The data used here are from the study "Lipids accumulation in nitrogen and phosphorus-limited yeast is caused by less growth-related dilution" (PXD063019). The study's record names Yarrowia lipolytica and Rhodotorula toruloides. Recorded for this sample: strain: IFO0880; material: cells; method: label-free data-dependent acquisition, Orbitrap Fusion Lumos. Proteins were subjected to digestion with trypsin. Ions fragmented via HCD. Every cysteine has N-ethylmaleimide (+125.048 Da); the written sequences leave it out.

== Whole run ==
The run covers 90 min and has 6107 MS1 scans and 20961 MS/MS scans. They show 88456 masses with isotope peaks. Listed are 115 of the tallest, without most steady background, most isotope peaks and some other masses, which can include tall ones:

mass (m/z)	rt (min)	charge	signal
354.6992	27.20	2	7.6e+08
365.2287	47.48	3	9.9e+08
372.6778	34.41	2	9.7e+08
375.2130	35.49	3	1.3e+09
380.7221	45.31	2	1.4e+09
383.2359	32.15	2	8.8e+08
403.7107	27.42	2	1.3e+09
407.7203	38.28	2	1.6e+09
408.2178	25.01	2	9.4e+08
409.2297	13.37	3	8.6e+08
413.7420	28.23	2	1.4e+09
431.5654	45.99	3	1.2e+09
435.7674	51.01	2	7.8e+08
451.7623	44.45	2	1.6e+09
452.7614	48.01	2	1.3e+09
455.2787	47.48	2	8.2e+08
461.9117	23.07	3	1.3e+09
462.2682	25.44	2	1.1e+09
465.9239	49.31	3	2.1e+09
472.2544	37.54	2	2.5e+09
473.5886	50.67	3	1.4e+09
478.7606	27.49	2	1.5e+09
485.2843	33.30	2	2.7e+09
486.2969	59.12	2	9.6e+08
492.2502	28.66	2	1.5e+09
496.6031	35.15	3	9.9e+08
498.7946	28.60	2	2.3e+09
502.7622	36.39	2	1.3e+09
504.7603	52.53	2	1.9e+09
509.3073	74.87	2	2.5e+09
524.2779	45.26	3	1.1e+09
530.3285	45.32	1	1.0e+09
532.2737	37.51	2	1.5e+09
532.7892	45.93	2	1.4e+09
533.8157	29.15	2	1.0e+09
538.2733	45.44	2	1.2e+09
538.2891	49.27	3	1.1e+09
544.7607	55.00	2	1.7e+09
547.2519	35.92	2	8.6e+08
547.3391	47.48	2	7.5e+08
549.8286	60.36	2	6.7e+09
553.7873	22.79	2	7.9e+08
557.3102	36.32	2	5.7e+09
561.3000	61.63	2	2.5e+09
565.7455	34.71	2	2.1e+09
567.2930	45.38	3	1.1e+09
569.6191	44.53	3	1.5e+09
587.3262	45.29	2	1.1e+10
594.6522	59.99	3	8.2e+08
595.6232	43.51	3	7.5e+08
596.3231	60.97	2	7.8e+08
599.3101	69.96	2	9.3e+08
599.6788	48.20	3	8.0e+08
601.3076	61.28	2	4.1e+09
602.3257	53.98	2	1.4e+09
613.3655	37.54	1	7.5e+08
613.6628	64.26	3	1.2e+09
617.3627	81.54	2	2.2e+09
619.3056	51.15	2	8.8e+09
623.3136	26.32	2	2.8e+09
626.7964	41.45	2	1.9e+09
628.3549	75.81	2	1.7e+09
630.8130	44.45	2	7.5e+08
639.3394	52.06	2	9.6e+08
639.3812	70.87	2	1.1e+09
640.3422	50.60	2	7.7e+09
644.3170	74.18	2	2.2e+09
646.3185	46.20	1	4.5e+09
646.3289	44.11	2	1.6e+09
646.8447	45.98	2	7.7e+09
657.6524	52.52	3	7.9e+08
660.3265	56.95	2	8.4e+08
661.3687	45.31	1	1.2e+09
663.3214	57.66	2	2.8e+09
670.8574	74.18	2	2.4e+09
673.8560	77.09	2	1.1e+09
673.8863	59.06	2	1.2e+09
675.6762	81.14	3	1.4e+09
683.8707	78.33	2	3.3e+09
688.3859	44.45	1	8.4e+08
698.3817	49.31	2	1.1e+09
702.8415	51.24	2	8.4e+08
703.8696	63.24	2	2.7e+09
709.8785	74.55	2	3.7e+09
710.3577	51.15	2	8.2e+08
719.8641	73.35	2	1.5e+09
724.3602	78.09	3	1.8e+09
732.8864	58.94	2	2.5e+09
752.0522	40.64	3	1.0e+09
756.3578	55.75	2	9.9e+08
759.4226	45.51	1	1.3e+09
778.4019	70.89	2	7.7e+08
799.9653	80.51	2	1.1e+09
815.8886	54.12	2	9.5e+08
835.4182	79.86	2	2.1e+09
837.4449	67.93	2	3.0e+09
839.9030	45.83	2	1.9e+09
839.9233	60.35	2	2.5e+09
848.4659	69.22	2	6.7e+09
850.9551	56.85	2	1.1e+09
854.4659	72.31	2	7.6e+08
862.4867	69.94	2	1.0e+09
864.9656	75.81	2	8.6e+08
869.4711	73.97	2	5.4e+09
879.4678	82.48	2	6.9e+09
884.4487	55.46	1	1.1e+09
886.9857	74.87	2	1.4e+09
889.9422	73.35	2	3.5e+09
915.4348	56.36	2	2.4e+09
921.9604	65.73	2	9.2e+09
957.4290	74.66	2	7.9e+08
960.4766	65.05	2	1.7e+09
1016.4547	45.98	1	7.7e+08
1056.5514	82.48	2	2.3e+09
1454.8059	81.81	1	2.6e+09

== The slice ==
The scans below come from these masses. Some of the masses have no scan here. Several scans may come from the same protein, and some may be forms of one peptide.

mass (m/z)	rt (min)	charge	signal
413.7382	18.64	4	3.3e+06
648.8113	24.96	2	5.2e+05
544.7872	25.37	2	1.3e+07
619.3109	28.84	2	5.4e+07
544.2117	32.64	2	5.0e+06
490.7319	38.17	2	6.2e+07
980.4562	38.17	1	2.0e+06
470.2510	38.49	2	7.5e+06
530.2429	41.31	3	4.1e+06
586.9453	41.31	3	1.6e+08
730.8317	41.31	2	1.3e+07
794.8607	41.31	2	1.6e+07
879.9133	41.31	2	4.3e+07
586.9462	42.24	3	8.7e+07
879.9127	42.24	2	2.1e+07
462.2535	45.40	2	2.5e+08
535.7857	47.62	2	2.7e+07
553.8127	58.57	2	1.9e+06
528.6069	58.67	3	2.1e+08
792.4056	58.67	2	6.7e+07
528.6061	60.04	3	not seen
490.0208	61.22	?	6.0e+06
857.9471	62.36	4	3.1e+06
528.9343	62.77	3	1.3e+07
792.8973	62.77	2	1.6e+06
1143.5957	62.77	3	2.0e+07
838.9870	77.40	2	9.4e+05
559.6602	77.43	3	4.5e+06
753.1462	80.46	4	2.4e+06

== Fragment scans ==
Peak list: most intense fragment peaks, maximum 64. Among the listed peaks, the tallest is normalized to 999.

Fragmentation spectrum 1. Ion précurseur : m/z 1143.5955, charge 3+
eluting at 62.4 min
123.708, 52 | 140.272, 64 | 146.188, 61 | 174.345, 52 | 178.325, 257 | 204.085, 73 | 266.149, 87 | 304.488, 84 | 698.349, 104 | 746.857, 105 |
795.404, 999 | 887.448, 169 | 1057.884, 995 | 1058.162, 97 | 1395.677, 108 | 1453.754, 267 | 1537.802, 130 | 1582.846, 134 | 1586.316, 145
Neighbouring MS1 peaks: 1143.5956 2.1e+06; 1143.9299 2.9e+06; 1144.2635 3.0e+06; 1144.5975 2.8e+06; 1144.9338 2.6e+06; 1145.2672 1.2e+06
Best match: ASVPPAPVSPPIVTSPASPSPPPPSASTSTGLGHQR
Confidence: 0.60
Protein: BY PROTMAP: gi|342320325|gb|EGU12266.1| Proteophosphoglycan ppg4 [Rhodotorula glutinis ATCC 204091] (FGENESH: predicted gene_16.158, A0A0K3CVF2), if the peptide is right
Peak identities: 266.149 int. PPA | 698.349 y14²⁺ | 795.404 y16²⁺ | 887.448 y18²⁺ | 1057.884 y33³⁺ | 1395.677 y14 | 1453.754 y30²⁺ | 1537.802 y32²⁺ | 1586.316 y33²⁺

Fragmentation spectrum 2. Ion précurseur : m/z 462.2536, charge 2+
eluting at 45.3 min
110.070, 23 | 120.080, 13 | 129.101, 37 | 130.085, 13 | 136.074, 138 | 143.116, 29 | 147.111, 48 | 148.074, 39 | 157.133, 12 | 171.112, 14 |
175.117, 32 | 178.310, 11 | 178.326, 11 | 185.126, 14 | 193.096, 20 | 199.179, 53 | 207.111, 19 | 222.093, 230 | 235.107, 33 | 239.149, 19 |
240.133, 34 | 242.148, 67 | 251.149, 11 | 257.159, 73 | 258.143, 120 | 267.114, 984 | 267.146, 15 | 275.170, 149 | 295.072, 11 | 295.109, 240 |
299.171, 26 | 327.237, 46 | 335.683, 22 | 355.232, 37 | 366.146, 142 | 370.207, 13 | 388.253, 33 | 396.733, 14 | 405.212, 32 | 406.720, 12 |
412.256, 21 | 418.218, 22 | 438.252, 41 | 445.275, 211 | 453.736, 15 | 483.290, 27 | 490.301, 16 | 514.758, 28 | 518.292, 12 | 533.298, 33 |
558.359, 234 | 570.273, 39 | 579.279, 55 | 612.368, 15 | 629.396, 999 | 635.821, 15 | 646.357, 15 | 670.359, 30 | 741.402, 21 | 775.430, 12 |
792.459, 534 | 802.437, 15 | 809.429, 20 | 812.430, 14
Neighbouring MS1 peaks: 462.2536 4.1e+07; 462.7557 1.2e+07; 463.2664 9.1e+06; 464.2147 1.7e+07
Best match: MYALGIQK
Confidence: 0.99
Protein: RHTO0S01e15038g1_1 (RHTO0S_01e15038g, A0A061AEY7)
Peak identities: 129.101 y1-H2O | 130.085 y1-NH3 | 136.074 Imm-Y | 143.116 int. LG-CO | 147.111 y1 | 157.133 int. AL-CO | 171.112 int. LG | 185.126 int. AL | 207.111 int. YA-CO | 235.107 int. YA | 242.148 int. IQ | 257.159 y2-H2O | 258.143 y2-NH3 | 267.114 a2 | 275.170 y2 | 295.109 b2 | 299.171 int. GIQ | 355.232 int. ALGI | 366.146 b3 | 388.253 y3 | 396.733 y7²⁺ | 405.212 int. YALG | 412.256 int. LGIQ | 445.275 y4 | 453.736 precursor-NH3²⁺ | 558.359 y5 | 612.368 y6-NH3 | 629.396 y6 | 775.430 y7-NH3 | 792.459 y7

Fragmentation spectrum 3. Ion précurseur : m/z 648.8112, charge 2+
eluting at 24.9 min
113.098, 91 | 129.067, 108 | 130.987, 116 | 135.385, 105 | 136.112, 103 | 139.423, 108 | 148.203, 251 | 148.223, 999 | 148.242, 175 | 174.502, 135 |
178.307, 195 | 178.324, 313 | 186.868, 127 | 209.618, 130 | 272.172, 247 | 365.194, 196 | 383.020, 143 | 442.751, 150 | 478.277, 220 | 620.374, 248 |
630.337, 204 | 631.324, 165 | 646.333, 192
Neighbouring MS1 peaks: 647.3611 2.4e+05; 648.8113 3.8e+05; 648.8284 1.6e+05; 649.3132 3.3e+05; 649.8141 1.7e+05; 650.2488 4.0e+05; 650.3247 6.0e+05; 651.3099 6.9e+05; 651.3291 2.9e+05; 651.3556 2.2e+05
Best match: no peptide assigned

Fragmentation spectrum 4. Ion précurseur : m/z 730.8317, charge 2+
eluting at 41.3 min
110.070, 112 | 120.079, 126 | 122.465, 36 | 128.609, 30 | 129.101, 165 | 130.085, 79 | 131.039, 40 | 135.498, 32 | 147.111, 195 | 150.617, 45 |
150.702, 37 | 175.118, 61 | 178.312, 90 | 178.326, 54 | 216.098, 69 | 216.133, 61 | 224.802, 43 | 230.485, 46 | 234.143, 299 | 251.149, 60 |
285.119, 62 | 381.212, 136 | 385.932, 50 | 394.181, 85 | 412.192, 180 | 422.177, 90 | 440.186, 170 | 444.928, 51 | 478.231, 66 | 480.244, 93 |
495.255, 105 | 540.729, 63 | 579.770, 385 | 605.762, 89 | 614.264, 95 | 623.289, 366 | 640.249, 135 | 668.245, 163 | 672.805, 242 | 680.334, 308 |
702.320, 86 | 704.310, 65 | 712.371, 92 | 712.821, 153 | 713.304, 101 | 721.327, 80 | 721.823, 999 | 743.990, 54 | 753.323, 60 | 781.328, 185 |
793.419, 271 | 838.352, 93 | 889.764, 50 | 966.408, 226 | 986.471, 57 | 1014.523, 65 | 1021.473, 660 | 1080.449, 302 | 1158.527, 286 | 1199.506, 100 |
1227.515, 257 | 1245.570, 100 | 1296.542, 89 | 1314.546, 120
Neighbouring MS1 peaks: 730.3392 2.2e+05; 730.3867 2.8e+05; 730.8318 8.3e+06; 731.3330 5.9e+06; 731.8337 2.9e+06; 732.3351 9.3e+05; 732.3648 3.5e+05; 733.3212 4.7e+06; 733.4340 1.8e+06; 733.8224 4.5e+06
Best match: GGTSHCLGQNFSK
Confidence: 0.99
Protein: proline--tRNA ligase (FGENESH: predicted gene_16.126, A0A0K3CNM3)
Peak identities: 110.070 Imm-H | 120.079 Imm-F | 129.101 y1-H2O | 130.085 y1-NH3 | 147.111 y1 | 216.098 b3 | 216.133 y2-H2O | 234.143 y2 | 285.119 b4-H2O | 381.212 y3 | 412.192 a5 | 422.177 b5-H2O | 440.186 b5 | 478.231 y4-NH3 | 495.255 y4 | 540.729 b10²⁺ | 579.770 y9²⁺ | 614.264 b11²⁺ | 623.289 y10²⁺ | 640.249 a6 | 668.245 b6 | 680.334 y6 | 702.320 y12²⁺ | 721.823 precursor-H2O²⁺ | 781.328 b7 | 793.419 y7 | 838.352 b8 | 966.408 b9 | 1021.473 y8 | 1080.449 b10 | 1158.527 y9 | 1227.515 b11 | 1245.570 y10 | 1296.542 b12-H2O | 1314.546 b12

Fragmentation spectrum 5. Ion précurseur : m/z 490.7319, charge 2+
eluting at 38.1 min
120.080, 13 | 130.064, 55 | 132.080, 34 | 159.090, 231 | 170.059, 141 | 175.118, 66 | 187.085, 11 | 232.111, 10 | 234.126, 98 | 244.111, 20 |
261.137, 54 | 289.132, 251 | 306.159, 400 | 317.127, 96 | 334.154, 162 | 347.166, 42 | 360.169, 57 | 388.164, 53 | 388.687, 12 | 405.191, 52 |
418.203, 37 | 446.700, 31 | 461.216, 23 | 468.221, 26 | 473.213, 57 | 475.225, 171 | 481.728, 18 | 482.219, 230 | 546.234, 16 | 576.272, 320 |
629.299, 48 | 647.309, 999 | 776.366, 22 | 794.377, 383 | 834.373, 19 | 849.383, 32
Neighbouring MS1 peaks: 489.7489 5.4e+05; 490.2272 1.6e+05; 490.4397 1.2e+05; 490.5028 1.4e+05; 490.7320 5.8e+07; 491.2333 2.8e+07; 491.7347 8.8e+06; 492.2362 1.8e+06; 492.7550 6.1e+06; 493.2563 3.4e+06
Best match: WFATGAGDR
Confidence: 0.99
Protein: Pre-mRNA-splicing factor PRP46 (RHTO0S_04e08966g, A0A061AQC3)
Peak identities: 120.080 Imm-F | 159.090 Imm-W | 175.118 y1 | 306.159 a2 | 334.154 b2 | 347.166 y3 | 388.687 y8-H2O²⁺ | 405.191 b3 | 418.203 y4 | 475.225 y5 | 481.728 precursor-H2O²⁺ | 482.219 precursor-NH3²⁺ | 576.272 y6 | 629.299 y7-H2O | 647.309 y7 | 776.366 y8-H2O | 794.377 y8

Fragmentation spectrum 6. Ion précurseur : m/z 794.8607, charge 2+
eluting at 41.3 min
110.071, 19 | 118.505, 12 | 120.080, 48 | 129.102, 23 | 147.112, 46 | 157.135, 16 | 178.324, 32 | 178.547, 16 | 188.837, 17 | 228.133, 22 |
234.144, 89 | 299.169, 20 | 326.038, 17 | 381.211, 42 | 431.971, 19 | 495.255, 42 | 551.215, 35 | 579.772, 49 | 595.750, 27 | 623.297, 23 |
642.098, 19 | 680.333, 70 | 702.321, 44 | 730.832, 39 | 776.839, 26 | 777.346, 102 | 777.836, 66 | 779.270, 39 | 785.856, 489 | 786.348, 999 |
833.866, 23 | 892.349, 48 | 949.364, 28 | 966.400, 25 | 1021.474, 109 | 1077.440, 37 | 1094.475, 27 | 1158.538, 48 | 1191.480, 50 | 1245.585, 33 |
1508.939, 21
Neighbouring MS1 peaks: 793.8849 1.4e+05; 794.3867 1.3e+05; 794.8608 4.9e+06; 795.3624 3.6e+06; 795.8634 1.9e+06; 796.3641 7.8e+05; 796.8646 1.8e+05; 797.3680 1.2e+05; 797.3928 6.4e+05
Relative to scan 4, the neutral mass is about 128.06 Da heavier. The two peak together, so the shorter may have broken off the longer in the ion source. Recurring here: scan 4's y4, y6, y8, y9, y9²⁺, y10, y10²⁺ and y12²⁺. Moved by the same mass: scan 4's b8 to 966.400 (b9 here), b9 to 1094.475 (b10 here).
Best match: QGGTSHCLGQNFSK
Confidence: 0.99
Protein: proline--tRNA ligase (FGENESH: predicted gene_16.126, A0A0K3CNM3)
Peak identities: 110.071 Imm-H | 120.080 Imm-F | 129.102 y1-H2O | 147.112 y1 | 234.144 y2 | 299.169 int. LGQ | 381.211 y3 | 495.255 y4 | 551.215 b6-NH3 | 579.772 y9²⁺ | 595.750 b11-H2O²⁺ | 623.297 y10²⁺ | 680.333 y6 | 702.321 y12²⁺ | 730.832 y13²⁺ | 779.270 b7-NH3 | 785.856 precursor-H2O²⁺ | 786.348 precursor-NH3²⁺ | 892.349 b8-NH3 | 949.364 b9-NH3 | 966.400 b9 | 1021.474 y8 | 1077.440 b10-NH3 | 1094.475 b10 | 1158.538 y9 | 1191.480 b11-NH3 | 1245.585 y10

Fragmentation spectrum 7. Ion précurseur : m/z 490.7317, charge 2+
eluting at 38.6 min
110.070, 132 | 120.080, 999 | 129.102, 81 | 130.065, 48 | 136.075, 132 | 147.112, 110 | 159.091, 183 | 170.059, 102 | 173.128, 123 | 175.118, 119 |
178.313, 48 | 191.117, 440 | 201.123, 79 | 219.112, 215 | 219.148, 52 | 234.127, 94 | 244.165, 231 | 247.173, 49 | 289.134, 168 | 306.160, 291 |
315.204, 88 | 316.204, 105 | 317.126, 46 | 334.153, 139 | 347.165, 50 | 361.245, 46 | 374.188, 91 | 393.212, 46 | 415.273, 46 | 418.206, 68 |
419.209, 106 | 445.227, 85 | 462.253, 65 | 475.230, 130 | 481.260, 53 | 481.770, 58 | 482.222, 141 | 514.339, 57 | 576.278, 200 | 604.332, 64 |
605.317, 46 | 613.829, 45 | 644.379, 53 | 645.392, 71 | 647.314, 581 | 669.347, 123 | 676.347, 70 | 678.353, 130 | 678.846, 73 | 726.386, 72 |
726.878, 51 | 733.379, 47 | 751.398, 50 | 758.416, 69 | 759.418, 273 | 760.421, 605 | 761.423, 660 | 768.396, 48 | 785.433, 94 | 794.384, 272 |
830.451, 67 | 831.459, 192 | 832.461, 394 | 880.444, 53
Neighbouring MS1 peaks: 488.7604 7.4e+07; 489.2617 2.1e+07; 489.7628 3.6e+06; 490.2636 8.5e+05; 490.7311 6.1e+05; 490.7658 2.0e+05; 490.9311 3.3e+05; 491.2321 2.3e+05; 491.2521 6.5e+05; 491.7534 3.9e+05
Same precursor as scan 5 and at about the same time. Shared peaks include scan 5's b2, y1, y3, y4, y5, y6, y7 and y8.
Best match: WFATGAGDR
Confidence: 0.99
Protein: Pre-mRNA-splicing factor PRP46 (RHTO0S_04e08966g, A0A061AQC3)
Peak identities: 120.080 Imm-F | 159.091 Imm-W | 175.118 y1 | 306.160 a2 | 334.153 b2 | 347.165 y3 | 418.206 y4 | 475.230 y5 | 482.222 precursor-NH3²⁺ | 576.278 y6 | 647.314 y7 | 794.384 y8

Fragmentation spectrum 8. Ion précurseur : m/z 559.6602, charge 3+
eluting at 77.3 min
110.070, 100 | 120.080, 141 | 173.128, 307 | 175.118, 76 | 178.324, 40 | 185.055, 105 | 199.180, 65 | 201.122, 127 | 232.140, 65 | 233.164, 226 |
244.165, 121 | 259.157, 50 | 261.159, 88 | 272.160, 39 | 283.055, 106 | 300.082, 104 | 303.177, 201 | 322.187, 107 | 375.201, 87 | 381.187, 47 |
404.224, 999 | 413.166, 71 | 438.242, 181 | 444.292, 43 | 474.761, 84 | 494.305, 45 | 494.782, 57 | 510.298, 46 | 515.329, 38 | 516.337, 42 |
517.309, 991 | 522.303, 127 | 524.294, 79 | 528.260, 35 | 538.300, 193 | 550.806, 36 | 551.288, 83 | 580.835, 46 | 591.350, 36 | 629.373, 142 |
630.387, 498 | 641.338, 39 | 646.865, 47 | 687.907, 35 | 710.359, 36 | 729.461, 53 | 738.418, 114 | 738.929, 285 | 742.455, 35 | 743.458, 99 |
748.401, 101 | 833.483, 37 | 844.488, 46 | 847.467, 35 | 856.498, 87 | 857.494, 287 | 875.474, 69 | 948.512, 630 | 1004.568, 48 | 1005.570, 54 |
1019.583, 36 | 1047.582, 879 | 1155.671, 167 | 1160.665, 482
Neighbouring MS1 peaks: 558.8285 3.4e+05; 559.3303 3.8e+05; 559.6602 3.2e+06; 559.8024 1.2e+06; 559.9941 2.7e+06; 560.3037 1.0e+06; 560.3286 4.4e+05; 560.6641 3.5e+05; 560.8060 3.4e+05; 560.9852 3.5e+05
Best match: SLALHPTLDVLITAGR
Confidence: 0.99
Protein: Pre-mRNA-splicing factor PRP46 (RHTO0S_04e08966g, A0A061AQC3)
Peak identities: 110.070 Imm-H | 173.128 a2 | 175.118 y1 | 201.122 b2 | 232.140 y2 | 244.165 a3 | 259.157 y5²⁺ | 272.160 b3 | 303.177 y3 | 322.187 int. ALH | 404.224 y4 | 474.761 b9²⁺ | 494.305 a5 | 517.309 y5 | 522.303 b5 | 524.294 b10²⁺ | 580.835 b11²⁺ | 630.387 y6 | 646.865 y12²⁺ | 687.907 b13²⁺ | 729.461 y7 | 738.929 y14²⁺ | 833.483 b8 | 844.488 y8 | 948.512 b9 | 1019.583 a10 | 1047.582 b10 | 1155.671 y11 | 1160.665 b11

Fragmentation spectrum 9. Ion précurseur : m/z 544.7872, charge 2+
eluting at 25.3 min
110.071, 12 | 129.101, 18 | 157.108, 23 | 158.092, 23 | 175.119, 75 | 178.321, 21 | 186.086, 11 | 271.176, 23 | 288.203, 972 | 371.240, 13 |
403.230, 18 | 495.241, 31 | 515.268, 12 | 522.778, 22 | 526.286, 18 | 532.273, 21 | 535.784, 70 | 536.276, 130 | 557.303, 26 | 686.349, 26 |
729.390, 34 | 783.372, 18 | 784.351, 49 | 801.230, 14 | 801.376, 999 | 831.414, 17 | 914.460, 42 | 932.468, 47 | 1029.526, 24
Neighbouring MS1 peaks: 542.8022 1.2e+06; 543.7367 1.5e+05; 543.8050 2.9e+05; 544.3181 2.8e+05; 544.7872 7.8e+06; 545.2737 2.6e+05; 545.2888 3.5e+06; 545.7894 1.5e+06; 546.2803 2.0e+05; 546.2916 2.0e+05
Best match: RTIGEEDLR
Confidence: 0.99
Protein: Proteophosphoglycan ppg4 (FGENESH: predicted gene_6.415, A0A0K3CGD1)
Peak identities: 157.108 y1-H2O | 158.092 y1-NH3 | 175.119 y1 | 271.176 y2-NH3 | 288.203 y2 | 371.240 b3 | 403.230 y3 | 532.273 y4 | 535.784 precursor-H2O²⁺ | 536.276 precursor-NH3²⁺ | 557.303 b5 | 686.349 b6 | 783.372 b7-H2O | 784.351 b7-NH3 | 801.376 b7 | 831.414 y7 | 914.460 b8 | 932.468 y8

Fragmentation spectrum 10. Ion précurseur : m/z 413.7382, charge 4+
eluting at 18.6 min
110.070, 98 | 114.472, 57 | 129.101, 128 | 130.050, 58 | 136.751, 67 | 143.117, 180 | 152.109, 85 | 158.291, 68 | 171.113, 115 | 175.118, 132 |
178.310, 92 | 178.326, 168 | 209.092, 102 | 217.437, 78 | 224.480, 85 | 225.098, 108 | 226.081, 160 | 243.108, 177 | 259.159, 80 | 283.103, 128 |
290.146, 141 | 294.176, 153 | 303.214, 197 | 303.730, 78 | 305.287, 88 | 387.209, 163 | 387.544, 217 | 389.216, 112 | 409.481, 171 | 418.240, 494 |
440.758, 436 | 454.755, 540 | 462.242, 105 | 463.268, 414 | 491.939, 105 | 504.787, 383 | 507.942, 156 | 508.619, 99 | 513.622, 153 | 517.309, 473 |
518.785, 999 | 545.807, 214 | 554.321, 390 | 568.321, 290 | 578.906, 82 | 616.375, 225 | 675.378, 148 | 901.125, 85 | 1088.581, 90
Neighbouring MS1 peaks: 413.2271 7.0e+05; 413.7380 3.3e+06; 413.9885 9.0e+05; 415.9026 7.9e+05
Best match: LDRNGRPVQVVDRK
Confidence: 0.90
Protein: CENP-C homolog (FGENESH: predicted gene_7.229, A0A0K3CGB9)
Peak identities: 129.101 y1-H2O | 152.109 y2²⁺ | 259.159 y4²⁺ | 303.214 y2 | 409.481 precursor-NH3⁴⁺ | 418.240 y3 | 454.755 b8²⁺ | 513.622 y13³⁺ | 517.309 y4 | 518.785 b9²⁺ | 568.321 b10²⁺ | 616.375 y5

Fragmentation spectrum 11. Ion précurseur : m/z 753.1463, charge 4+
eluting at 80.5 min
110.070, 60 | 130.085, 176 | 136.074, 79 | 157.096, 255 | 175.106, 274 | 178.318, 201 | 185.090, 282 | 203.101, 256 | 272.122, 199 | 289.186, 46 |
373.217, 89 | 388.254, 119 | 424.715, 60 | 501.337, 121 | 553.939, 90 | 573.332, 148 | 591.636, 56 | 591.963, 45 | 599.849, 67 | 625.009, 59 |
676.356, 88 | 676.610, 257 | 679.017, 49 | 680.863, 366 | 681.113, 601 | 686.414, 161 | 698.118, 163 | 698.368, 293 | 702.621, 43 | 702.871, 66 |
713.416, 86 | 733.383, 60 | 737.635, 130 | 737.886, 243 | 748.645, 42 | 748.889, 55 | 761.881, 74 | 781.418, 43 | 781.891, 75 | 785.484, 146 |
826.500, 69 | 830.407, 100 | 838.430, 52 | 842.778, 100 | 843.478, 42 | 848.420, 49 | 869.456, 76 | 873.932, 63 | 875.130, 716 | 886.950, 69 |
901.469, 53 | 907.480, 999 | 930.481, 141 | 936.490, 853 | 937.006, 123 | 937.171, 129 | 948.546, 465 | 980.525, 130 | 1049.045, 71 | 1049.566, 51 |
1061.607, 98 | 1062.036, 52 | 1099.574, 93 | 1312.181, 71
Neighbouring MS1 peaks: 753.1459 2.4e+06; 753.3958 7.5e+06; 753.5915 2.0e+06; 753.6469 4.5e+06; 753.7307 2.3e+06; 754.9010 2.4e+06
Best match: TTSPPSQITHSPTLTFDHIYVLSLPTR
Confidence: 0.99
Protein: Glycosyltransferase family 25 protein (AAT19DRAFT_12749, A0A2T0ACK0)
Peak identities: 110.070 Imm-H | 136.074 Imm-Y | 175.106 a2 | 185.090 b2-H2O | 203.101 b2 | 272.122 b3-H2O | 373.217 y3 | 573.332 y5 | 599.849 y10²⁺ | 625.009 y16³⁺ | 680.863 y24⁴⁺ | 681.113 y24⁴⁺+i | 686.414 y6 | 702.621 y25⁴⁺ | 702.871 y25⁴⁺+i | 733.383 y19³⁺ | 748.645 precursor-H2O⁴⁺ | 748.889 precursor-NH3⁴⁺ | 781.418 y13²⁺ | 785.484 y7 | 842.778 y22³⁺ | 875.130 y23³⁺ | 907.480 y24³⁺ | 936.490 y25³⁺ | 937.006 y16²⁺ | 948.546 y8 | 980.525 y17²⁺ | 1049.045 y18²⁺ | 1099.574 y19²⁺ | 1312.181 y23²⁺

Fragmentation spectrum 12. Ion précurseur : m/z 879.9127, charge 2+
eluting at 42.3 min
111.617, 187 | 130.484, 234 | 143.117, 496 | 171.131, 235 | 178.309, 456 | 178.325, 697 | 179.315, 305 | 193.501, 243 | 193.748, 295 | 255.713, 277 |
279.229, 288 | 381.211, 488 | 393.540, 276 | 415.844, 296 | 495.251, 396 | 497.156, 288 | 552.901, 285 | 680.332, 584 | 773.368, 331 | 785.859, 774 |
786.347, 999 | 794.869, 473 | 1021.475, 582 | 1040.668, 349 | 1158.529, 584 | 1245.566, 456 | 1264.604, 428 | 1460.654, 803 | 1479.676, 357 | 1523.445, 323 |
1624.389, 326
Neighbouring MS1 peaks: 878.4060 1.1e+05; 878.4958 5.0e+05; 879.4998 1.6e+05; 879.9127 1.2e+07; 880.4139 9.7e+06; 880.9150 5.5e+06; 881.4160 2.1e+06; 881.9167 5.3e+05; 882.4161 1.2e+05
Relative to scan 6, the neutral mass is about 170.10 Da heavier. The peaks in common include scan 6's y3, y4, y6, y8, y9 and y10.
Best match: GIQGGTSHCLGQNFSK
Confidence: 0.99
Protein: proline--tRNA ligase (FGENESH: predicted gene_16.126, A0A0K3CNM3)
Peak identities: 143.117 a2 | 381.211 y3 | 495.251 y4 | 680.332 y6 | 785.859 y14-H2O²⁺ | 786.347 y14-NH3²⁺ | 794.869 y14²⁺ | 1021.475 y8 | 1158.529 y9 | 1245.566 y10 | 1460.654 y13

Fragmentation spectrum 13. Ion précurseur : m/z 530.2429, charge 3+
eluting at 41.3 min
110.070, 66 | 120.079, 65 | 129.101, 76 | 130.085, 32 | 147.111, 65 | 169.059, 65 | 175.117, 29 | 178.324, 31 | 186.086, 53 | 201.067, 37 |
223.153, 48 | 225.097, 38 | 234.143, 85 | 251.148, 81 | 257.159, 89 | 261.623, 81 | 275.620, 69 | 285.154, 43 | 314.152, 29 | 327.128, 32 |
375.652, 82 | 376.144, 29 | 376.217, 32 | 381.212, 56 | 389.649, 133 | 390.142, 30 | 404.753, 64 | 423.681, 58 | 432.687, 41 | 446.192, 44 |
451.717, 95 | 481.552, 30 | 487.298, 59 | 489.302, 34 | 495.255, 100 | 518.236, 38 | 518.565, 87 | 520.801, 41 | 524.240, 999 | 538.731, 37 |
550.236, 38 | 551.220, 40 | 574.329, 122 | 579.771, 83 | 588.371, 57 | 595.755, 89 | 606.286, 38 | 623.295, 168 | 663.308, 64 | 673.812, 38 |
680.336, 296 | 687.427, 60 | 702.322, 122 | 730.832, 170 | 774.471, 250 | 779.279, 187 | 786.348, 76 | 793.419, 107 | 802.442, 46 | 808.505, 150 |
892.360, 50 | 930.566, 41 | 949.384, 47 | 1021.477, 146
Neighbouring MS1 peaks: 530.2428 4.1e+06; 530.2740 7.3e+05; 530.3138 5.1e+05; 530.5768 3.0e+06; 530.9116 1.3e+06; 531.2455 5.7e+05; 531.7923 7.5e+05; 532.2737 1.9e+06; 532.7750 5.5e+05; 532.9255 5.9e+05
Same neutral mass as scan 6, at another charge and at about the same time. Recurring here: that scan's y2, y3, y4, y6, y8, y9²⁺, y12²⁺ and y13²⁺.
Best match: QGGTSHCLGQNFSK
Confidence: 0.99
Protein: proline--tRNA ligase (FGENESH: predicted gene_16.126, A0A0K3CNM3)
Peak identities: 110.070 Imm-H | 120.079 Imm-F | 129.101 y1-H2O | 130.085 y1-NH3 | 147.111 y1 | 169.059 b2-NH3 | 186.086 b2 | 225.097 b3-H2O | 234.143 y2 | 275.620 b6-H2O²⁺ | 327.128 b4-NH3 | 381.212 y3 | 389.649 b7-H2O²⁺ | 390.142 b7-NH3²⁺ | 446.192 b8-H2O²⁺ | 495.255 y4 | 524.240 precursor-H2O³⁺ | 538.731 b10-H2O²⁺ | 550.236 b6-H2O | 551.220 b6-NH3 | 579.771 y9²⁺ | 595.755 b11-H2O²⁺ | 606.286 y5-NH3 | 663.308 y6-NH3 | 673.812 y11²⁺ | 680.336 y6 | 702.322 y12²⁺ | 730.832 y13²⁺ | 779.279 b7-NH3 | 793.419 y7 | 892.360 b8-NH3 | 949.384 b9-NH3 | 1021.477 y8

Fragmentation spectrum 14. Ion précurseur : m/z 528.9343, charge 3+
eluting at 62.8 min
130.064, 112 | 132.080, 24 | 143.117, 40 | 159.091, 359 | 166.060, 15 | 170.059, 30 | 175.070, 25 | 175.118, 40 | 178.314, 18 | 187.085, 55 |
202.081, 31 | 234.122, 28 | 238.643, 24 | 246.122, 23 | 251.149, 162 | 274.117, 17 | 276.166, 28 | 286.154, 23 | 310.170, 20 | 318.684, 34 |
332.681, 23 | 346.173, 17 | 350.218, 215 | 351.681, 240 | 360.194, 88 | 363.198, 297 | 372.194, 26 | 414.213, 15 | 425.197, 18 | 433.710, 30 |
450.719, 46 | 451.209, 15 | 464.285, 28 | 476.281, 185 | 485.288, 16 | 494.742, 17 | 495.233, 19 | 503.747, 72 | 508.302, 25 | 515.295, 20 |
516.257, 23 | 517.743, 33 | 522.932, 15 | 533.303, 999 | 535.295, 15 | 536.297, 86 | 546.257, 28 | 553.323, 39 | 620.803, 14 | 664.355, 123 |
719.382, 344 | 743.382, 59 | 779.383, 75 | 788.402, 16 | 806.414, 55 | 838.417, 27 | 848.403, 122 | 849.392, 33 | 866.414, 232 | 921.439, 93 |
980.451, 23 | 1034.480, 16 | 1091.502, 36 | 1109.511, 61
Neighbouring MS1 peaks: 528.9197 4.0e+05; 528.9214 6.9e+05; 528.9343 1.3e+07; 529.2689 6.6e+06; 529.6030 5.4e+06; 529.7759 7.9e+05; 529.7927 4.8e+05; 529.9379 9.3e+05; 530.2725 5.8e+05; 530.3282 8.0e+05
Best match: LHVWQN[+0.9840]SWGLSTR
Confidence: 0.99
Protein: proline--tRNA ligase (FGENESH: predicted gene_16.126, A0A0K3CNM3)
Peak identities: 159.091 Imm-W | 175.118 y1 | 238.643 y4²⁺ | 246.122 int. SW-CO | 251.149 b2 | 274.117 int. SW | 276.166 y2 | 286.154 int. VW | 332.681 b5²⁺ | 346.173 y3-NH3 | 350.218 b3 | 351.681 y6-NH3²⁺ | 360.194 y6²⁺ | 363.198 y3 | 414.213 int. VWQ | 425.197 b7-NH3²⁺ | 433.710 b7²⁺ | 476.281 y4 | 508.302 a4 | 515.295 y5-H2O | 517.743 b8-H2O²⁺ | 522.932 precursor-H2O³⁺ | 533.303 y5 | 536.297 b4 | 546.257 b9-H2O²⁺ | 664.355 b5 | 719.382 y6 | 779.383 b6 | 788.402 y7-H2O | 806.414 y7 | 838.417 a7 | 848.403 b7-H2O | 849.392 b7-NH3 | 866.414 b7 | 921.439 y8 | 1034.480 b8-H2O | 1091.502 b9-H2O | 1109.511 b9

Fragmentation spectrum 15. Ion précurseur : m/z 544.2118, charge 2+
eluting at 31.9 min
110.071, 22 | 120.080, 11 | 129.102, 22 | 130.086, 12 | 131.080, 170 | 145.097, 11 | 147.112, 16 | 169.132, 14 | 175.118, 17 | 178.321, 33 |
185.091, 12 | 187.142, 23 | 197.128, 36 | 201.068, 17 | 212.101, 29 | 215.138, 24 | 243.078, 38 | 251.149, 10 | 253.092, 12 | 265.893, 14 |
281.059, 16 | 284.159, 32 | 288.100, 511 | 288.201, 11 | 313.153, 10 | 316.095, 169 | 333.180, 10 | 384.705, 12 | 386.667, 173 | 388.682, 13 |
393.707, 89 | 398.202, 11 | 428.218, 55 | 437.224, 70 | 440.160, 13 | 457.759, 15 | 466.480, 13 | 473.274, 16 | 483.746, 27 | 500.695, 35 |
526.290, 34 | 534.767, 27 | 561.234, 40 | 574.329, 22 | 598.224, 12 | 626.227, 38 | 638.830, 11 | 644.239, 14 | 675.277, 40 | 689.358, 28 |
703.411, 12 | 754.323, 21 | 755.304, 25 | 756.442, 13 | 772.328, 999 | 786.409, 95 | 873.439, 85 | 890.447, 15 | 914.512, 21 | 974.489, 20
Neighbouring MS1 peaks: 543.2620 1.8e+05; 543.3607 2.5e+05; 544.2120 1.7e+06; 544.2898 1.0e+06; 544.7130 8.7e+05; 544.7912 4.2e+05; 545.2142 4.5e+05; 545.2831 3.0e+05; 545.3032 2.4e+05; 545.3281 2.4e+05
Best match: SCPNCGEK
Confidence: 0.99
Protein: proline--tRNA ligase (FGENESH: predicted gene_16.126, A0A0K3CNM3)
Peak identities: 129.102 y1-H2O | 130.086 y1-NH3 | 147.112 y1 | 212.101 int. PN | 288.100 a2 | 316.095 b2 | 333.180 y3 | 386.667 y6²⁺ | 440.160 int. CPN | 500.695 y7²⁺ | 561.234 y4 | 626.227 int. PNCGE | 675.277 y5 | 754.323 y6-H2O | 755.304 y6-NH3 | 772.328 y6
Another precursor seems to contribute: LTSPDGTQLR, 2+, precursor 544.29. Ions: 175.118 y1 | 215.138 b2 | 288.201 y2 | 574.329 y5 | 689.358 y6 | 786.409 y7 | 873.439 y8 | 974.489 y9

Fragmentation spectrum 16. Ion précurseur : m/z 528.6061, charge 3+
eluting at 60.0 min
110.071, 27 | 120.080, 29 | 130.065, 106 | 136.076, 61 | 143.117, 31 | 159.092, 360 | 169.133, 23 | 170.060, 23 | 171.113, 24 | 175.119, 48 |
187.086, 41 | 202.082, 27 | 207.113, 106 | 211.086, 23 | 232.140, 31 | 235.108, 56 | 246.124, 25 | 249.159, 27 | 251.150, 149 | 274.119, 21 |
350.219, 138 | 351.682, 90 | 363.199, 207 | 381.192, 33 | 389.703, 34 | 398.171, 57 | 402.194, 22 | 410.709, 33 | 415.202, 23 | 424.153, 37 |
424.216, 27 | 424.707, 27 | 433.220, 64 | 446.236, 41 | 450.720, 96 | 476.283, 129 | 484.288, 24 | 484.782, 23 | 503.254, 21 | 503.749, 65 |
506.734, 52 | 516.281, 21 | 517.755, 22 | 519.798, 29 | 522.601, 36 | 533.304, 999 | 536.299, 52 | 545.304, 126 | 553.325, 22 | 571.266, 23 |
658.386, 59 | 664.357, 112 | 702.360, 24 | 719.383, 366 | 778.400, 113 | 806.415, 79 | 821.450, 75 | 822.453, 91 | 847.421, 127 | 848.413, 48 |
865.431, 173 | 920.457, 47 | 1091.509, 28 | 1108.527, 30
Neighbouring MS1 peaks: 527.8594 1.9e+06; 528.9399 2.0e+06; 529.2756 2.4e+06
Compared with scan 14, the neutral mass is about 0.98 Da lighter. Shared peaks include that scan's b4, b5, y1, y3, y4, y5, y6 and y7. Moved by the same mass, divided by the ion's charge: scan 14's b6 to 778.400, b7 to 865.431, b7²⁺ to 433.220, b9 to 1108.527, y8 to 920.457.
Best match: LHVWQNSWGLSTR
Confidence: 0.99
Protein: proline--tRNA ligase (FGENESH: predicted gene_16.126, A0A0K3CNM3)
Peak identities: 110.071 Imm-H | 143.117 int. GL-CO | 159.092 Imm-W | 171.113 int. GL | 175.119 y1 | 202.082 int. NS | 246.124 int. SW-CO | 251.150 b2 | 274.119 int. SW | 350.219 b3 | 351.682 y6-NH3²⁺ | 363.199 y3 | 381.192 b6-NH3²⁺ | 389.703 b6²⁺ | 424.216 b7-H2O²⁺ | 424.707 b7-NH3²⁺ | 433.220 b7²⁺ | 476.283 y4 | 516.281 y5-NH3 | 522.601 precursor-H2O³⁺ | 533.304 y5 | 536.299 b4 | 664.357 b5 | 702.360 y6-NH3 | 719.383 y6 | 778.400 b6 | 806.415 y7 | 847.421 b7-H2O | 848.413 b7-NH3 | 865.431 b7 | 920.457 y8 | 1091.509 b9-NH3 | 1108.527 b9

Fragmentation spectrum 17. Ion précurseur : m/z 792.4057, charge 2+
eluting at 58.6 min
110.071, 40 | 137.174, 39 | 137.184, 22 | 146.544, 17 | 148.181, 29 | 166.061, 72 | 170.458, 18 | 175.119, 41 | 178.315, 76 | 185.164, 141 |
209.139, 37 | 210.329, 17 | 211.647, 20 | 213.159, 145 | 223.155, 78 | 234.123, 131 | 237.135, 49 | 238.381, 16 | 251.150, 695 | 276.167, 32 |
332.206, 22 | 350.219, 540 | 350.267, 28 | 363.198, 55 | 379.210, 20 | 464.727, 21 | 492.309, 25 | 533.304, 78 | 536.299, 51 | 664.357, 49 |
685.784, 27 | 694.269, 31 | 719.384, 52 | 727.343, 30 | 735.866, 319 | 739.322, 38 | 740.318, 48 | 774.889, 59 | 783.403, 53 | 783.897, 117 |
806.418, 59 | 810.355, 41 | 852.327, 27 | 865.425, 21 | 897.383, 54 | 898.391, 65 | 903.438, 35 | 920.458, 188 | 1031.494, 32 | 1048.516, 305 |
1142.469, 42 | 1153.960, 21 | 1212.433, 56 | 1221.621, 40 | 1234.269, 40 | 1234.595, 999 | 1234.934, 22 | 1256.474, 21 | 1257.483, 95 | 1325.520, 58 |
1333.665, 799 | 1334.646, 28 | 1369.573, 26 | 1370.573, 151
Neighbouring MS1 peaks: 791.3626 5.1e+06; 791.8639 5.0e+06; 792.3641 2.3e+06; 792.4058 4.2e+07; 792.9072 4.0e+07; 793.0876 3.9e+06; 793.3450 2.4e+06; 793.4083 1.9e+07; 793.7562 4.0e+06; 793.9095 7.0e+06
Same neutral mass as scan 16, at another charge. Shared peaks include scan 16's b5, b7, y1, y3, y5, y6, y7 and y8.
Best match: LHVWQNSWGLSTR
Confidence: 0.99
Protein: proline--tRNA ligase (FGENESH: predicted gene_16.126, A0A0K3CNM3)
Peak identities: 110.071 Imm-H | 175.119 y1 | 209.139 int. HV-CO | 223.155 a2 | 237.135 int. HV | 251.150 b2 | 276.167 y2 | 332.206 b3-H2O | 350.219 b3 | 363.198 y3 | 533.304 y5 | 536.299 b4 | 664.357 b5 | 719.384 y6 | 735.866 y12²⁺ | 783.403 precursor-H2O²⁺ | 783.897 precursor-NH3²⁺ | 806.418 y7 | 865.425 b7 | 903.438 y8-NH3 | 920.458 y8 | 1031.494 y9-NH3 | 1048.516 y9 | 1221.621 b10 | 1234.595 y10 | 1333.665 y11

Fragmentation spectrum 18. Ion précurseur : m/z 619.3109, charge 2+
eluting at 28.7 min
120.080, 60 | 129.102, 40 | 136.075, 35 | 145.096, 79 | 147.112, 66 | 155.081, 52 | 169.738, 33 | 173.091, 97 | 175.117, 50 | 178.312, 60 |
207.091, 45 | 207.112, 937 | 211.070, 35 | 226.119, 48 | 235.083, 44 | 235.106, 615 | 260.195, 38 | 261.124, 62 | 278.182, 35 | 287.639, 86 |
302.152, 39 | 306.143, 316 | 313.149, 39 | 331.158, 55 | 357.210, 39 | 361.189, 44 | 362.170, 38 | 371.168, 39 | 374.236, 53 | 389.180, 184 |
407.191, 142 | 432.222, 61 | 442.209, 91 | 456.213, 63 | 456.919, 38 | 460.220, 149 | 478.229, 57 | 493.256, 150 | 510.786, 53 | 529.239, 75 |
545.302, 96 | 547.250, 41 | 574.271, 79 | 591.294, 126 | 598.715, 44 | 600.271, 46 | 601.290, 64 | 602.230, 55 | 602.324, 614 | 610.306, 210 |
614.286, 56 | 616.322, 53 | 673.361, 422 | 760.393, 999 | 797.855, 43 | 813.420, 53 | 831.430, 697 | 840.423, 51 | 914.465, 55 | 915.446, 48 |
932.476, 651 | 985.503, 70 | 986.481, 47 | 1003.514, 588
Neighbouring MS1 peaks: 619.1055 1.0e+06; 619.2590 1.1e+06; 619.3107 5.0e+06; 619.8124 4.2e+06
Best match: SFATASAGGNNIK
Confidence: 0.99
Protein: Pre-mRNA-splicing factor PRP46 (RHTO0S_04e08966g, A0A061AQC3)
Peak identities: 120.080 Imm-F | 129.102 y1-H2O | 145.096 int. AT-CO | 147.112 y1 | 155.081 int. AT-H2O | 173.091 int. AT | 207.112 a2 | 235.106 b2 | 260.195 y2 | 306.143 b3 | 331.158 int. ATAS | 357.210 y3-NH3 | 374.236 y3 | 389.180 b4-H2O | 407.191 b4 | 460.220 b5-H2O | 478.229 b5 | 493.256 y11-H2O²⁺ | 545.302 y5 | 547.250 b6-H2O | 602.324 y6 | 610.306 precursor-H2O²⁺ | 673.361 y7 | 760.393 y8 | 813.420 y9-H2O | 831.430 y9 | 914.465 y10-H2O | 915.446 y10-NH3 | 932.476 y10 | 985.503 y11-H2O | 986.481 y11-NH3 | 1003.514 y11

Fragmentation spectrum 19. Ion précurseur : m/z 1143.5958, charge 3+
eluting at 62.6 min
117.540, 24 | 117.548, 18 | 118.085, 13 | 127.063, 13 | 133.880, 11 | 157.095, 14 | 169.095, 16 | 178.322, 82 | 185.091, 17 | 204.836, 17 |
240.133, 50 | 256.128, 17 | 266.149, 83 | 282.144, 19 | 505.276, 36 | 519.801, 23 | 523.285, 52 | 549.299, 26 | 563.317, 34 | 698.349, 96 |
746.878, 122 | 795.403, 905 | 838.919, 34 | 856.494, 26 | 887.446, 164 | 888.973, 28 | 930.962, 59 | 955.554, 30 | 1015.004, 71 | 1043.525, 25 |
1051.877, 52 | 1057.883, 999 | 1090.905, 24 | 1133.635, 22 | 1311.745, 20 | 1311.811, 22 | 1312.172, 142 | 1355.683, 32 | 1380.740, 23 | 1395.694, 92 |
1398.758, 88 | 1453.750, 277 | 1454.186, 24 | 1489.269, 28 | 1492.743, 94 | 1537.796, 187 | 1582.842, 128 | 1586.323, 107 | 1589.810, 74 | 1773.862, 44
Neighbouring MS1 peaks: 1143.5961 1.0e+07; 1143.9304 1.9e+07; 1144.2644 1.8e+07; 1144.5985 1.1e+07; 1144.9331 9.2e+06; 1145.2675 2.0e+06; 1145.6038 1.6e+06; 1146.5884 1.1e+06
Best match: ASVPPAPVSPPIVTSPASPSPPPPSASTSTGLGHQR
Confidence: 0.90
Protein: BY PROTMAP: gi|342320325|gb|EGU12266.1| Proteophosphoglycan ppg4 [Rhodotorula glutinis ATCC 204091] (FGENESH: predicted gene_16.158, A0A0K3CVF2)
Peak identities: 157.095 int. SP-CO | 169.095 int. PA | 185.091 int. SP | 240.133 b3-H2O | 256.128 int. SPA | 266.149 int. PPA | 282.144 int. SPP | 505.276 b6-H2O | 523.285 b6 | 549.299 int. PPAPVS | 698.349 y14²⁺ | 746.878 y15²⁺ | 795.403 y16²⁺ | 838.919 y17²⁺ | 887.446 y18²⁺ | 930.962 y19²⁺ | 1015.004 y21²⁺ | 1043.525 y10 | 1057.883 y33³⁺ | 1090.905 y34³⁺ | 1312.172 y27²⁺ | 1355.683 y28²⁺ | 1395.694 y14 | 1453.750 y30²⁺ | 1489.269 y31²⁺ | 1492.743 y15 | 1537.796 y32²⁺ | 1586.323 y33²⁺ | 1589.810 y16

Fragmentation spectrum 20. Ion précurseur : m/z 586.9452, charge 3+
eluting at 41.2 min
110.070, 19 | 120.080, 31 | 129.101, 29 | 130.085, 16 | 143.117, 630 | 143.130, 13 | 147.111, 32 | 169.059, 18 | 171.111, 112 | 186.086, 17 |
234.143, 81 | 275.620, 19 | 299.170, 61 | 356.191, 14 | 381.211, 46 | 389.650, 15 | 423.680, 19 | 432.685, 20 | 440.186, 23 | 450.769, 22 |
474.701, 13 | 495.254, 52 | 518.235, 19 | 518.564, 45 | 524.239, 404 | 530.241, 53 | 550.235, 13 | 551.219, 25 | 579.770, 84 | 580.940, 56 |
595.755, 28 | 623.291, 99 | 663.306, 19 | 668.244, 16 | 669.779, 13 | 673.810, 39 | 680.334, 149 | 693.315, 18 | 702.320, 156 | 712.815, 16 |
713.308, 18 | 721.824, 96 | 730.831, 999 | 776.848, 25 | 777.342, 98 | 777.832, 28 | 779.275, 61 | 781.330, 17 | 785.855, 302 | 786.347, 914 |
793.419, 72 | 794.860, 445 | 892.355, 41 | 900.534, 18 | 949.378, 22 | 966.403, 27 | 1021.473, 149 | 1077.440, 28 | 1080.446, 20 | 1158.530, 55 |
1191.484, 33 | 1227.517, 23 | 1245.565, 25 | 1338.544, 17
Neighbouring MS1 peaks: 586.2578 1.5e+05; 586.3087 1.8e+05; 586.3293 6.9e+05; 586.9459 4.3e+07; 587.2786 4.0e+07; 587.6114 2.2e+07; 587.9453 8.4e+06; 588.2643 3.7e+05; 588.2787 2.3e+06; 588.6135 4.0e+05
The same neutral mass as scan 12, at another charge. The peaks in common include scan 12's y3, y4, y6, y8, y9, y10 and y14²⁺.
Best match: GIQGGTSHCLGQNFSK
Confidence: 0.99
Protein: proline--tRNA ligase (FGENESH: predicted gene_16.126, A0A0K3CNM3)
Peak identities: 110.070 Imm-H | 120.080 Imm-F | 129.101 y1-H2O | 130.085 y1-NH3 | 143.117 a2 | 147.111 y1 | 171.111 b2 | 186.086 int. QG | 234.143 y2 | 299.170 b3 | 356.191 b4 | 381.211 y3 | 474.701 b9-H2O²⁺ | 495.254 y4 | 530.241 y14³⁺ | 579.770 y9²⁺ | 580.940 precursor-H2O³⁺ | 623.291 y10²⁺ | 663.306 y6-NH3 | 673.810 y11²⁺ | 680.334 y6 | 693.315 y12-H2O²⁺ | 702.320 y12²⁺ | 721.824 y13-H2O²⁺ | 730.831 y13²⁺ | 785.855 y14-H2O²⁺ | 786.347 y14-NH3²⁺ | 793.419 y7 | 794.860 y14²⁺ | 949.378 b9-NH3 | 966.403 b9 | 1021.473 y8 | 1158.530 y9 | 1245.565 y10

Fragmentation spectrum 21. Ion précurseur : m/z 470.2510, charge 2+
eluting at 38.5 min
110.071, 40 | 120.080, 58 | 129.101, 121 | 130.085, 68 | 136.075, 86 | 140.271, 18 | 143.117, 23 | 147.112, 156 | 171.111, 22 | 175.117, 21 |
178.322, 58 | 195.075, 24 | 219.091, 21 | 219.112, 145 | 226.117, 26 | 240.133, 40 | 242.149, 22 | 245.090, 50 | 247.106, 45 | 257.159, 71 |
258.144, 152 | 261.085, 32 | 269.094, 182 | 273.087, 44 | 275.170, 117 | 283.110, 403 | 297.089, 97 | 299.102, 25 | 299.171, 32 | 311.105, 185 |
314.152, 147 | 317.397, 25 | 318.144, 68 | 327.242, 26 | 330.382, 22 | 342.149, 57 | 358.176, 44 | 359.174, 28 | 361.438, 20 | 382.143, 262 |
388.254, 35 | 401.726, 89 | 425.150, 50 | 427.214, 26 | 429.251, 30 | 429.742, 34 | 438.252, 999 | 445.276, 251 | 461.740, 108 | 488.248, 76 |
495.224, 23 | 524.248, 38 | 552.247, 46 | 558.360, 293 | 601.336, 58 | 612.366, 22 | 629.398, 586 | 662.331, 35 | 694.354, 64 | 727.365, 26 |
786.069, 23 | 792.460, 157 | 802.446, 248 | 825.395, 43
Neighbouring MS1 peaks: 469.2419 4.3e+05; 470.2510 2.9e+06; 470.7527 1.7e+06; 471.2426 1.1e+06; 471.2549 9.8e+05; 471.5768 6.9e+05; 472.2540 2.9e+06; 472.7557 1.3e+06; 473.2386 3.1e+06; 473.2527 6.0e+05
Relative to scan 2, the neutral mass is about 15.99 Da heavier. The peaks in common include that scan's y1, y2, y3, y4, y5, y6 and y7. Shifted by that mass: that scan's b2 to 311.105, b3 to 382.143.
Best match: M[+15.9949]YALGIQK
Confidence: 0.99
Protein: RHTO0S01e15038g1_1 (RHTO0S_01e15038g, A0A061AEY7)
Peak identities: 129.101 y1-H2O | 130.085 y1-NH3 | 136.075 Imm-Y | 143.117 int. LG-CO | 147.112 y1 | 171.111 int. LG | 242.149 int. IQ | 247.106 b2-CH4SO | 257.159 y2-H2O | 258.144 y2-NH3 | 275.170 y2 | 283.110 a2 | 299.171 int. GIQ | 311.105 b2 | 318.144 b3-CH4SO | 382.143 b3 | 388.254 y3 | 438.252 precursor-CH4SO²⁺ | 445.276 y4 | 461.740 precursor-NH3²⁺ | 488.248 b5-CH4SO | 495.224 b4 | 524.248 a5 | 552.247 b5 | 558.360 y5 | 601.336 b6-CH4SO | 612.366 y6-NH3 | 629.398 y6 | 792.460 y7

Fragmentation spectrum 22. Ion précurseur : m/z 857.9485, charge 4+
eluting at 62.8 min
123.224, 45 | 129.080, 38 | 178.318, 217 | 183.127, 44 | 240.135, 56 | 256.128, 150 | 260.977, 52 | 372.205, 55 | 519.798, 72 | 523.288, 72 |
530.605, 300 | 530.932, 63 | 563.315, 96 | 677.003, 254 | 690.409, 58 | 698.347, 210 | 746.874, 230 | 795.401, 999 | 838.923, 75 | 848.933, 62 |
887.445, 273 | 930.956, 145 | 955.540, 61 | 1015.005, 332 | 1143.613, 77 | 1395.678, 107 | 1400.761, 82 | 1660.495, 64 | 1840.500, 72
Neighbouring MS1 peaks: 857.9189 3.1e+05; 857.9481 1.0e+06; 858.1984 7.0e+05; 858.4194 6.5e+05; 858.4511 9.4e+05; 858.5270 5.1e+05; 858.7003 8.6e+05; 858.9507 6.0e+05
The same neutral mass as scan 19, at another charge and at about the same time. Recurring here: that scan's y14, y14²⁺, y15²⁺, y16²⁺, y17²⁺, y18²⁺, y19²⁺ and y21²⁺.
Best match: ASVPPAPVSPPIVTSPASPSPPPPSASTSTGLGHQR
Confidence: 0.60
Protein: BY PROTMAP: gi|342320325|gb|EGU12266.1| Proteophosphoglycan ppg4 [Rhodotorula glutinis ATCC 204091] (FGENESH: predicted gene_16.158, A0A0K3CVF2), if the peptide is right
Peak identities: 240.135 b3-H2O | 256.128 int. SPA | 523.288 b6 | 530.605 y16³⁺ | 677.003 y21³⁺ | 698.347 y14²⁺ | 746.874 y15²⁺ | 795.401 y16²⁺ | 838.923 y17²⁺ | 887.445 y18²⁺ | 930.956 y19²⁺ | 1015.005 y21²⁺ | 1395.678 y14 | 1400.761 b15

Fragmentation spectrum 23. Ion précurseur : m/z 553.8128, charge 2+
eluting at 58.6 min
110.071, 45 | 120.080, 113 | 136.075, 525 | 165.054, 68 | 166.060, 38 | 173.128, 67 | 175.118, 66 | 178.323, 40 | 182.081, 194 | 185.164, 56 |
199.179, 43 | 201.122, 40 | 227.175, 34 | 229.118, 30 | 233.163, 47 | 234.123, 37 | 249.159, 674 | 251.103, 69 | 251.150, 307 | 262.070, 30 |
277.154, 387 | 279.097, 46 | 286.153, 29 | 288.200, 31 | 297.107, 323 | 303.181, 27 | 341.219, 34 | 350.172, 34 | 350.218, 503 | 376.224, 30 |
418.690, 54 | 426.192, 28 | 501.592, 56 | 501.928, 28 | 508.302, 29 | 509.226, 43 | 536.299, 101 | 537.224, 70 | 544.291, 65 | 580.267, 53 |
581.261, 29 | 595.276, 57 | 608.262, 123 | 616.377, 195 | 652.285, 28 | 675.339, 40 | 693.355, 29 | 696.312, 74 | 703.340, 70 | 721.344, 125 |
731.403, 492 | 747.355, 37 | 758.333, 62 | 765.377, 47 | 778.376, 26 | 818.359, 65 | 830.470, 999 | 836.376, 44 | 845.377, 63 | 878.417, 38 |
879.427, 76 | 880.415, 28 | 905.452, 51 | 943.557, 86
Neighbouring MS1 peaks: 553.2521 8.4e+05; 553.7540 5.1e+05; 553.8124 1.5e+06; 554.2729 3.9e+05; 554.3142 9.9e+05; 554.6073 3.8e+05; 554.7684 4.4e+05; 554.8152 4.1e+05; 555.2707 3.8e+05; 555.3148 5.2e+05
Best match: YLVDSQILR
Confidence: 0.99
Protein: Structure-specific endonuclease subunit SLX4 (AAT19DRAFT_14520, A0A2T0A833)
Peak identities: 136.075 Imm-Y | 175.118 y1 | 199.179 int. IL-CO | 227.175 int. IL | 249.159 a2 | 277.154 b2 | 288.200 y2 | 376.224 b3 | 616.377 y5 | 731.403 y6 | 830.470 y7 | 943.557 y8

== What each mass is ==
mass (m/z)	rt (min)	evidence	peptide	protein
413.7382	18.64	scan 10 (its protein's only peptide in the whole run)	LDRNGRPVQVVDRK	CENP-C homolog (A0A0K3CGB9) (rests on one peptide)
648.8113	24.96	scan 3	unknown	-
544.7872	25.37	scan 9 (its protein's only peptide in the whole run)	RTIGEEDLR	Proteophosphoglycan ppg4 (A0A0K3CGD1) (rests on one peptide)
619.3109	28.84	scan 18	SFATASAGGNNIK	Pre-mRNA-splicing factor PRP46 (A0A061AQC3)
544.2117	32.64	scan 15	SCPNCGEK	proline--tRNA ligase (A0A0K3CNM3)
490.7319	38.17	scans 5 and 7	WFATGAGDR	Pre-mRNA-splicing factor PRP46 (A0A061AQC3)
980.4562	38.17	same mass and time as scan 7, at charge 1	WFATGAGDR	Pre-mRNA-splicing factor PRP46 (A0A061AQC3)
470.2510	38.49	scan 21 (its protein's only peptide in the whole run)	M[+15.9949]YALGIQK	RHTO0S01e15038g1_1 (A0A061AEY7) (rests on one peptide)
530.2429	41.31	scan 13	QGGTSHCLGQNFSK	proline--tRNA ligase (A0A0K3CNM3)
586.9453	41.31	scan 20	GIQGGTSHCLGQNFSK	proline--tRNA ligase (A0A0K3CNM3)
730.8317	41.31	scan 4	GGTSHCLGQNFSK	proline--tRNA ligase (A0A0K3CNM3)
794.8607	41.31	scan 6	QGGTSHCLGQNFSK	proline--tRNA ligase (A0A0K3CNM3)
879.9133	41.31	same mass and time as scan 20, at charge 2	GIQGGTSHCLGQNFSK	proline--tRNA ligase (A0A0K3CNM3)
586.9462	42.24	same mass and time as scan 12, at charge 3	GIQGGTSHCLGQNFSK	proline--tRNA ligase (A0A0K3CNM3)
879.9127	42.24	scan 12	GIQGGTSHCLGQNFSK	proline--tRNA ligase (A0A0K3CNM3)
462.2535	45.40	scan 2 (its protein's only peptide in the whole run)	MYALGIQK	RHTO0S01e15038g1_1 (A0A061AEY7) (rests on one peptide)
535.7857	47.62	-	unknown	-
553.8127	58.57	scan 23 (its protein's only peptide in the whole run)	YLVDSQILR	Structure-specific endonuclease subunit SLX4 (A0A2T0A833) (rests on one peptide)
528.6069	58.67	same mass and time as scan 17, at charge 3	LHVWQNSWGLSTR	proline--tRNA ligase (A0A0K3CNM3)
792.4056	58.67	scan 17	LHVWQNSWGLSTR	proline--tRNA ligase (A0A0K3CNM3)
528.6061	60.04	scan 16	LHVWQNSWGLSTR	proline--tRNA ligase (A0A0K3CNM3)
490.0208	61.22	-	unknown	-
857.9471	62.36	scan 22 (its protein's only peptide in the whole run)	ASVPPAPVSPPIVTSPASPSPPPPSASTSTGLGHQR (uncertain)	BY PROTMAP: gi|342320325|gb|EGU12266.1| Proteophosphoglycan ppg4 [Rhodotorula glutinis ATCC 204091] (A0A0K3CVF2), if the peptide is right (rests on one peptide)
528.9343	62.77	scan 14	LHVWQN[+0.9840]SWGLSTR	proline--tRNA ligase (A0A0K3CNM3)
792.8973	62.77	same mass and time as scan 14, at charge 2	LHVWQN[+0.9840]SWGLSTR	proline--tRNA ligase (A0A0K3CNM3)
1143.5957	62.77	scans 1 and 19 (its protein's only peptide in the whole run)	ASVPPAPVSPPIVTSPASPSPPPPSASTSTGLGHQR	BY PROTMAP: gi|342320325|gb|EGU12266.1| Proteophosphoglycan ppg4 [Rhodotorula glutinis ATCC 204091] (A0A0K3CVF2) (rests on one peptide)
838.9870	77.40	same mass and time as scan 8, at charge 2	SLALHPTLDVLITAGR	Pre-mRNA-splicing factor PRP46 (A0A061AQC3)
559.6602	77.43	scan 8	SLALHPTLDVLITAGR	Pre-mRNA-splicing factor PRP46 (A0A061AQC3)
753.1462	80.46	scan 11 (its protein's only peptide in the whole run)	TTSPPSQITHSPTLTFDHIYVLSLPTR	Glycosyltransferase family 25 protein (A0A2T0ACK0) (rests on one peptide)

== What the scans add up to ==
- Scans 4, 6, 12, 13, 14, 15, 16, 17 and 20: 5 peptides of proline--tRNA ligase (FGENESH: predicted gene_16.126, A0A0K3CNM3). These scans cover residues 429-444, 461-473 and 693-700 of its 711 residues.
- Scans 5, 7, 8 and 18: 3 peptides of Pre-mRNA-splicing factor PRP46 (RHTO0S_04e08966g, A0A061AQC3). These scans cover residues 169-177, 244-259 and 337-349 of its 446 residues.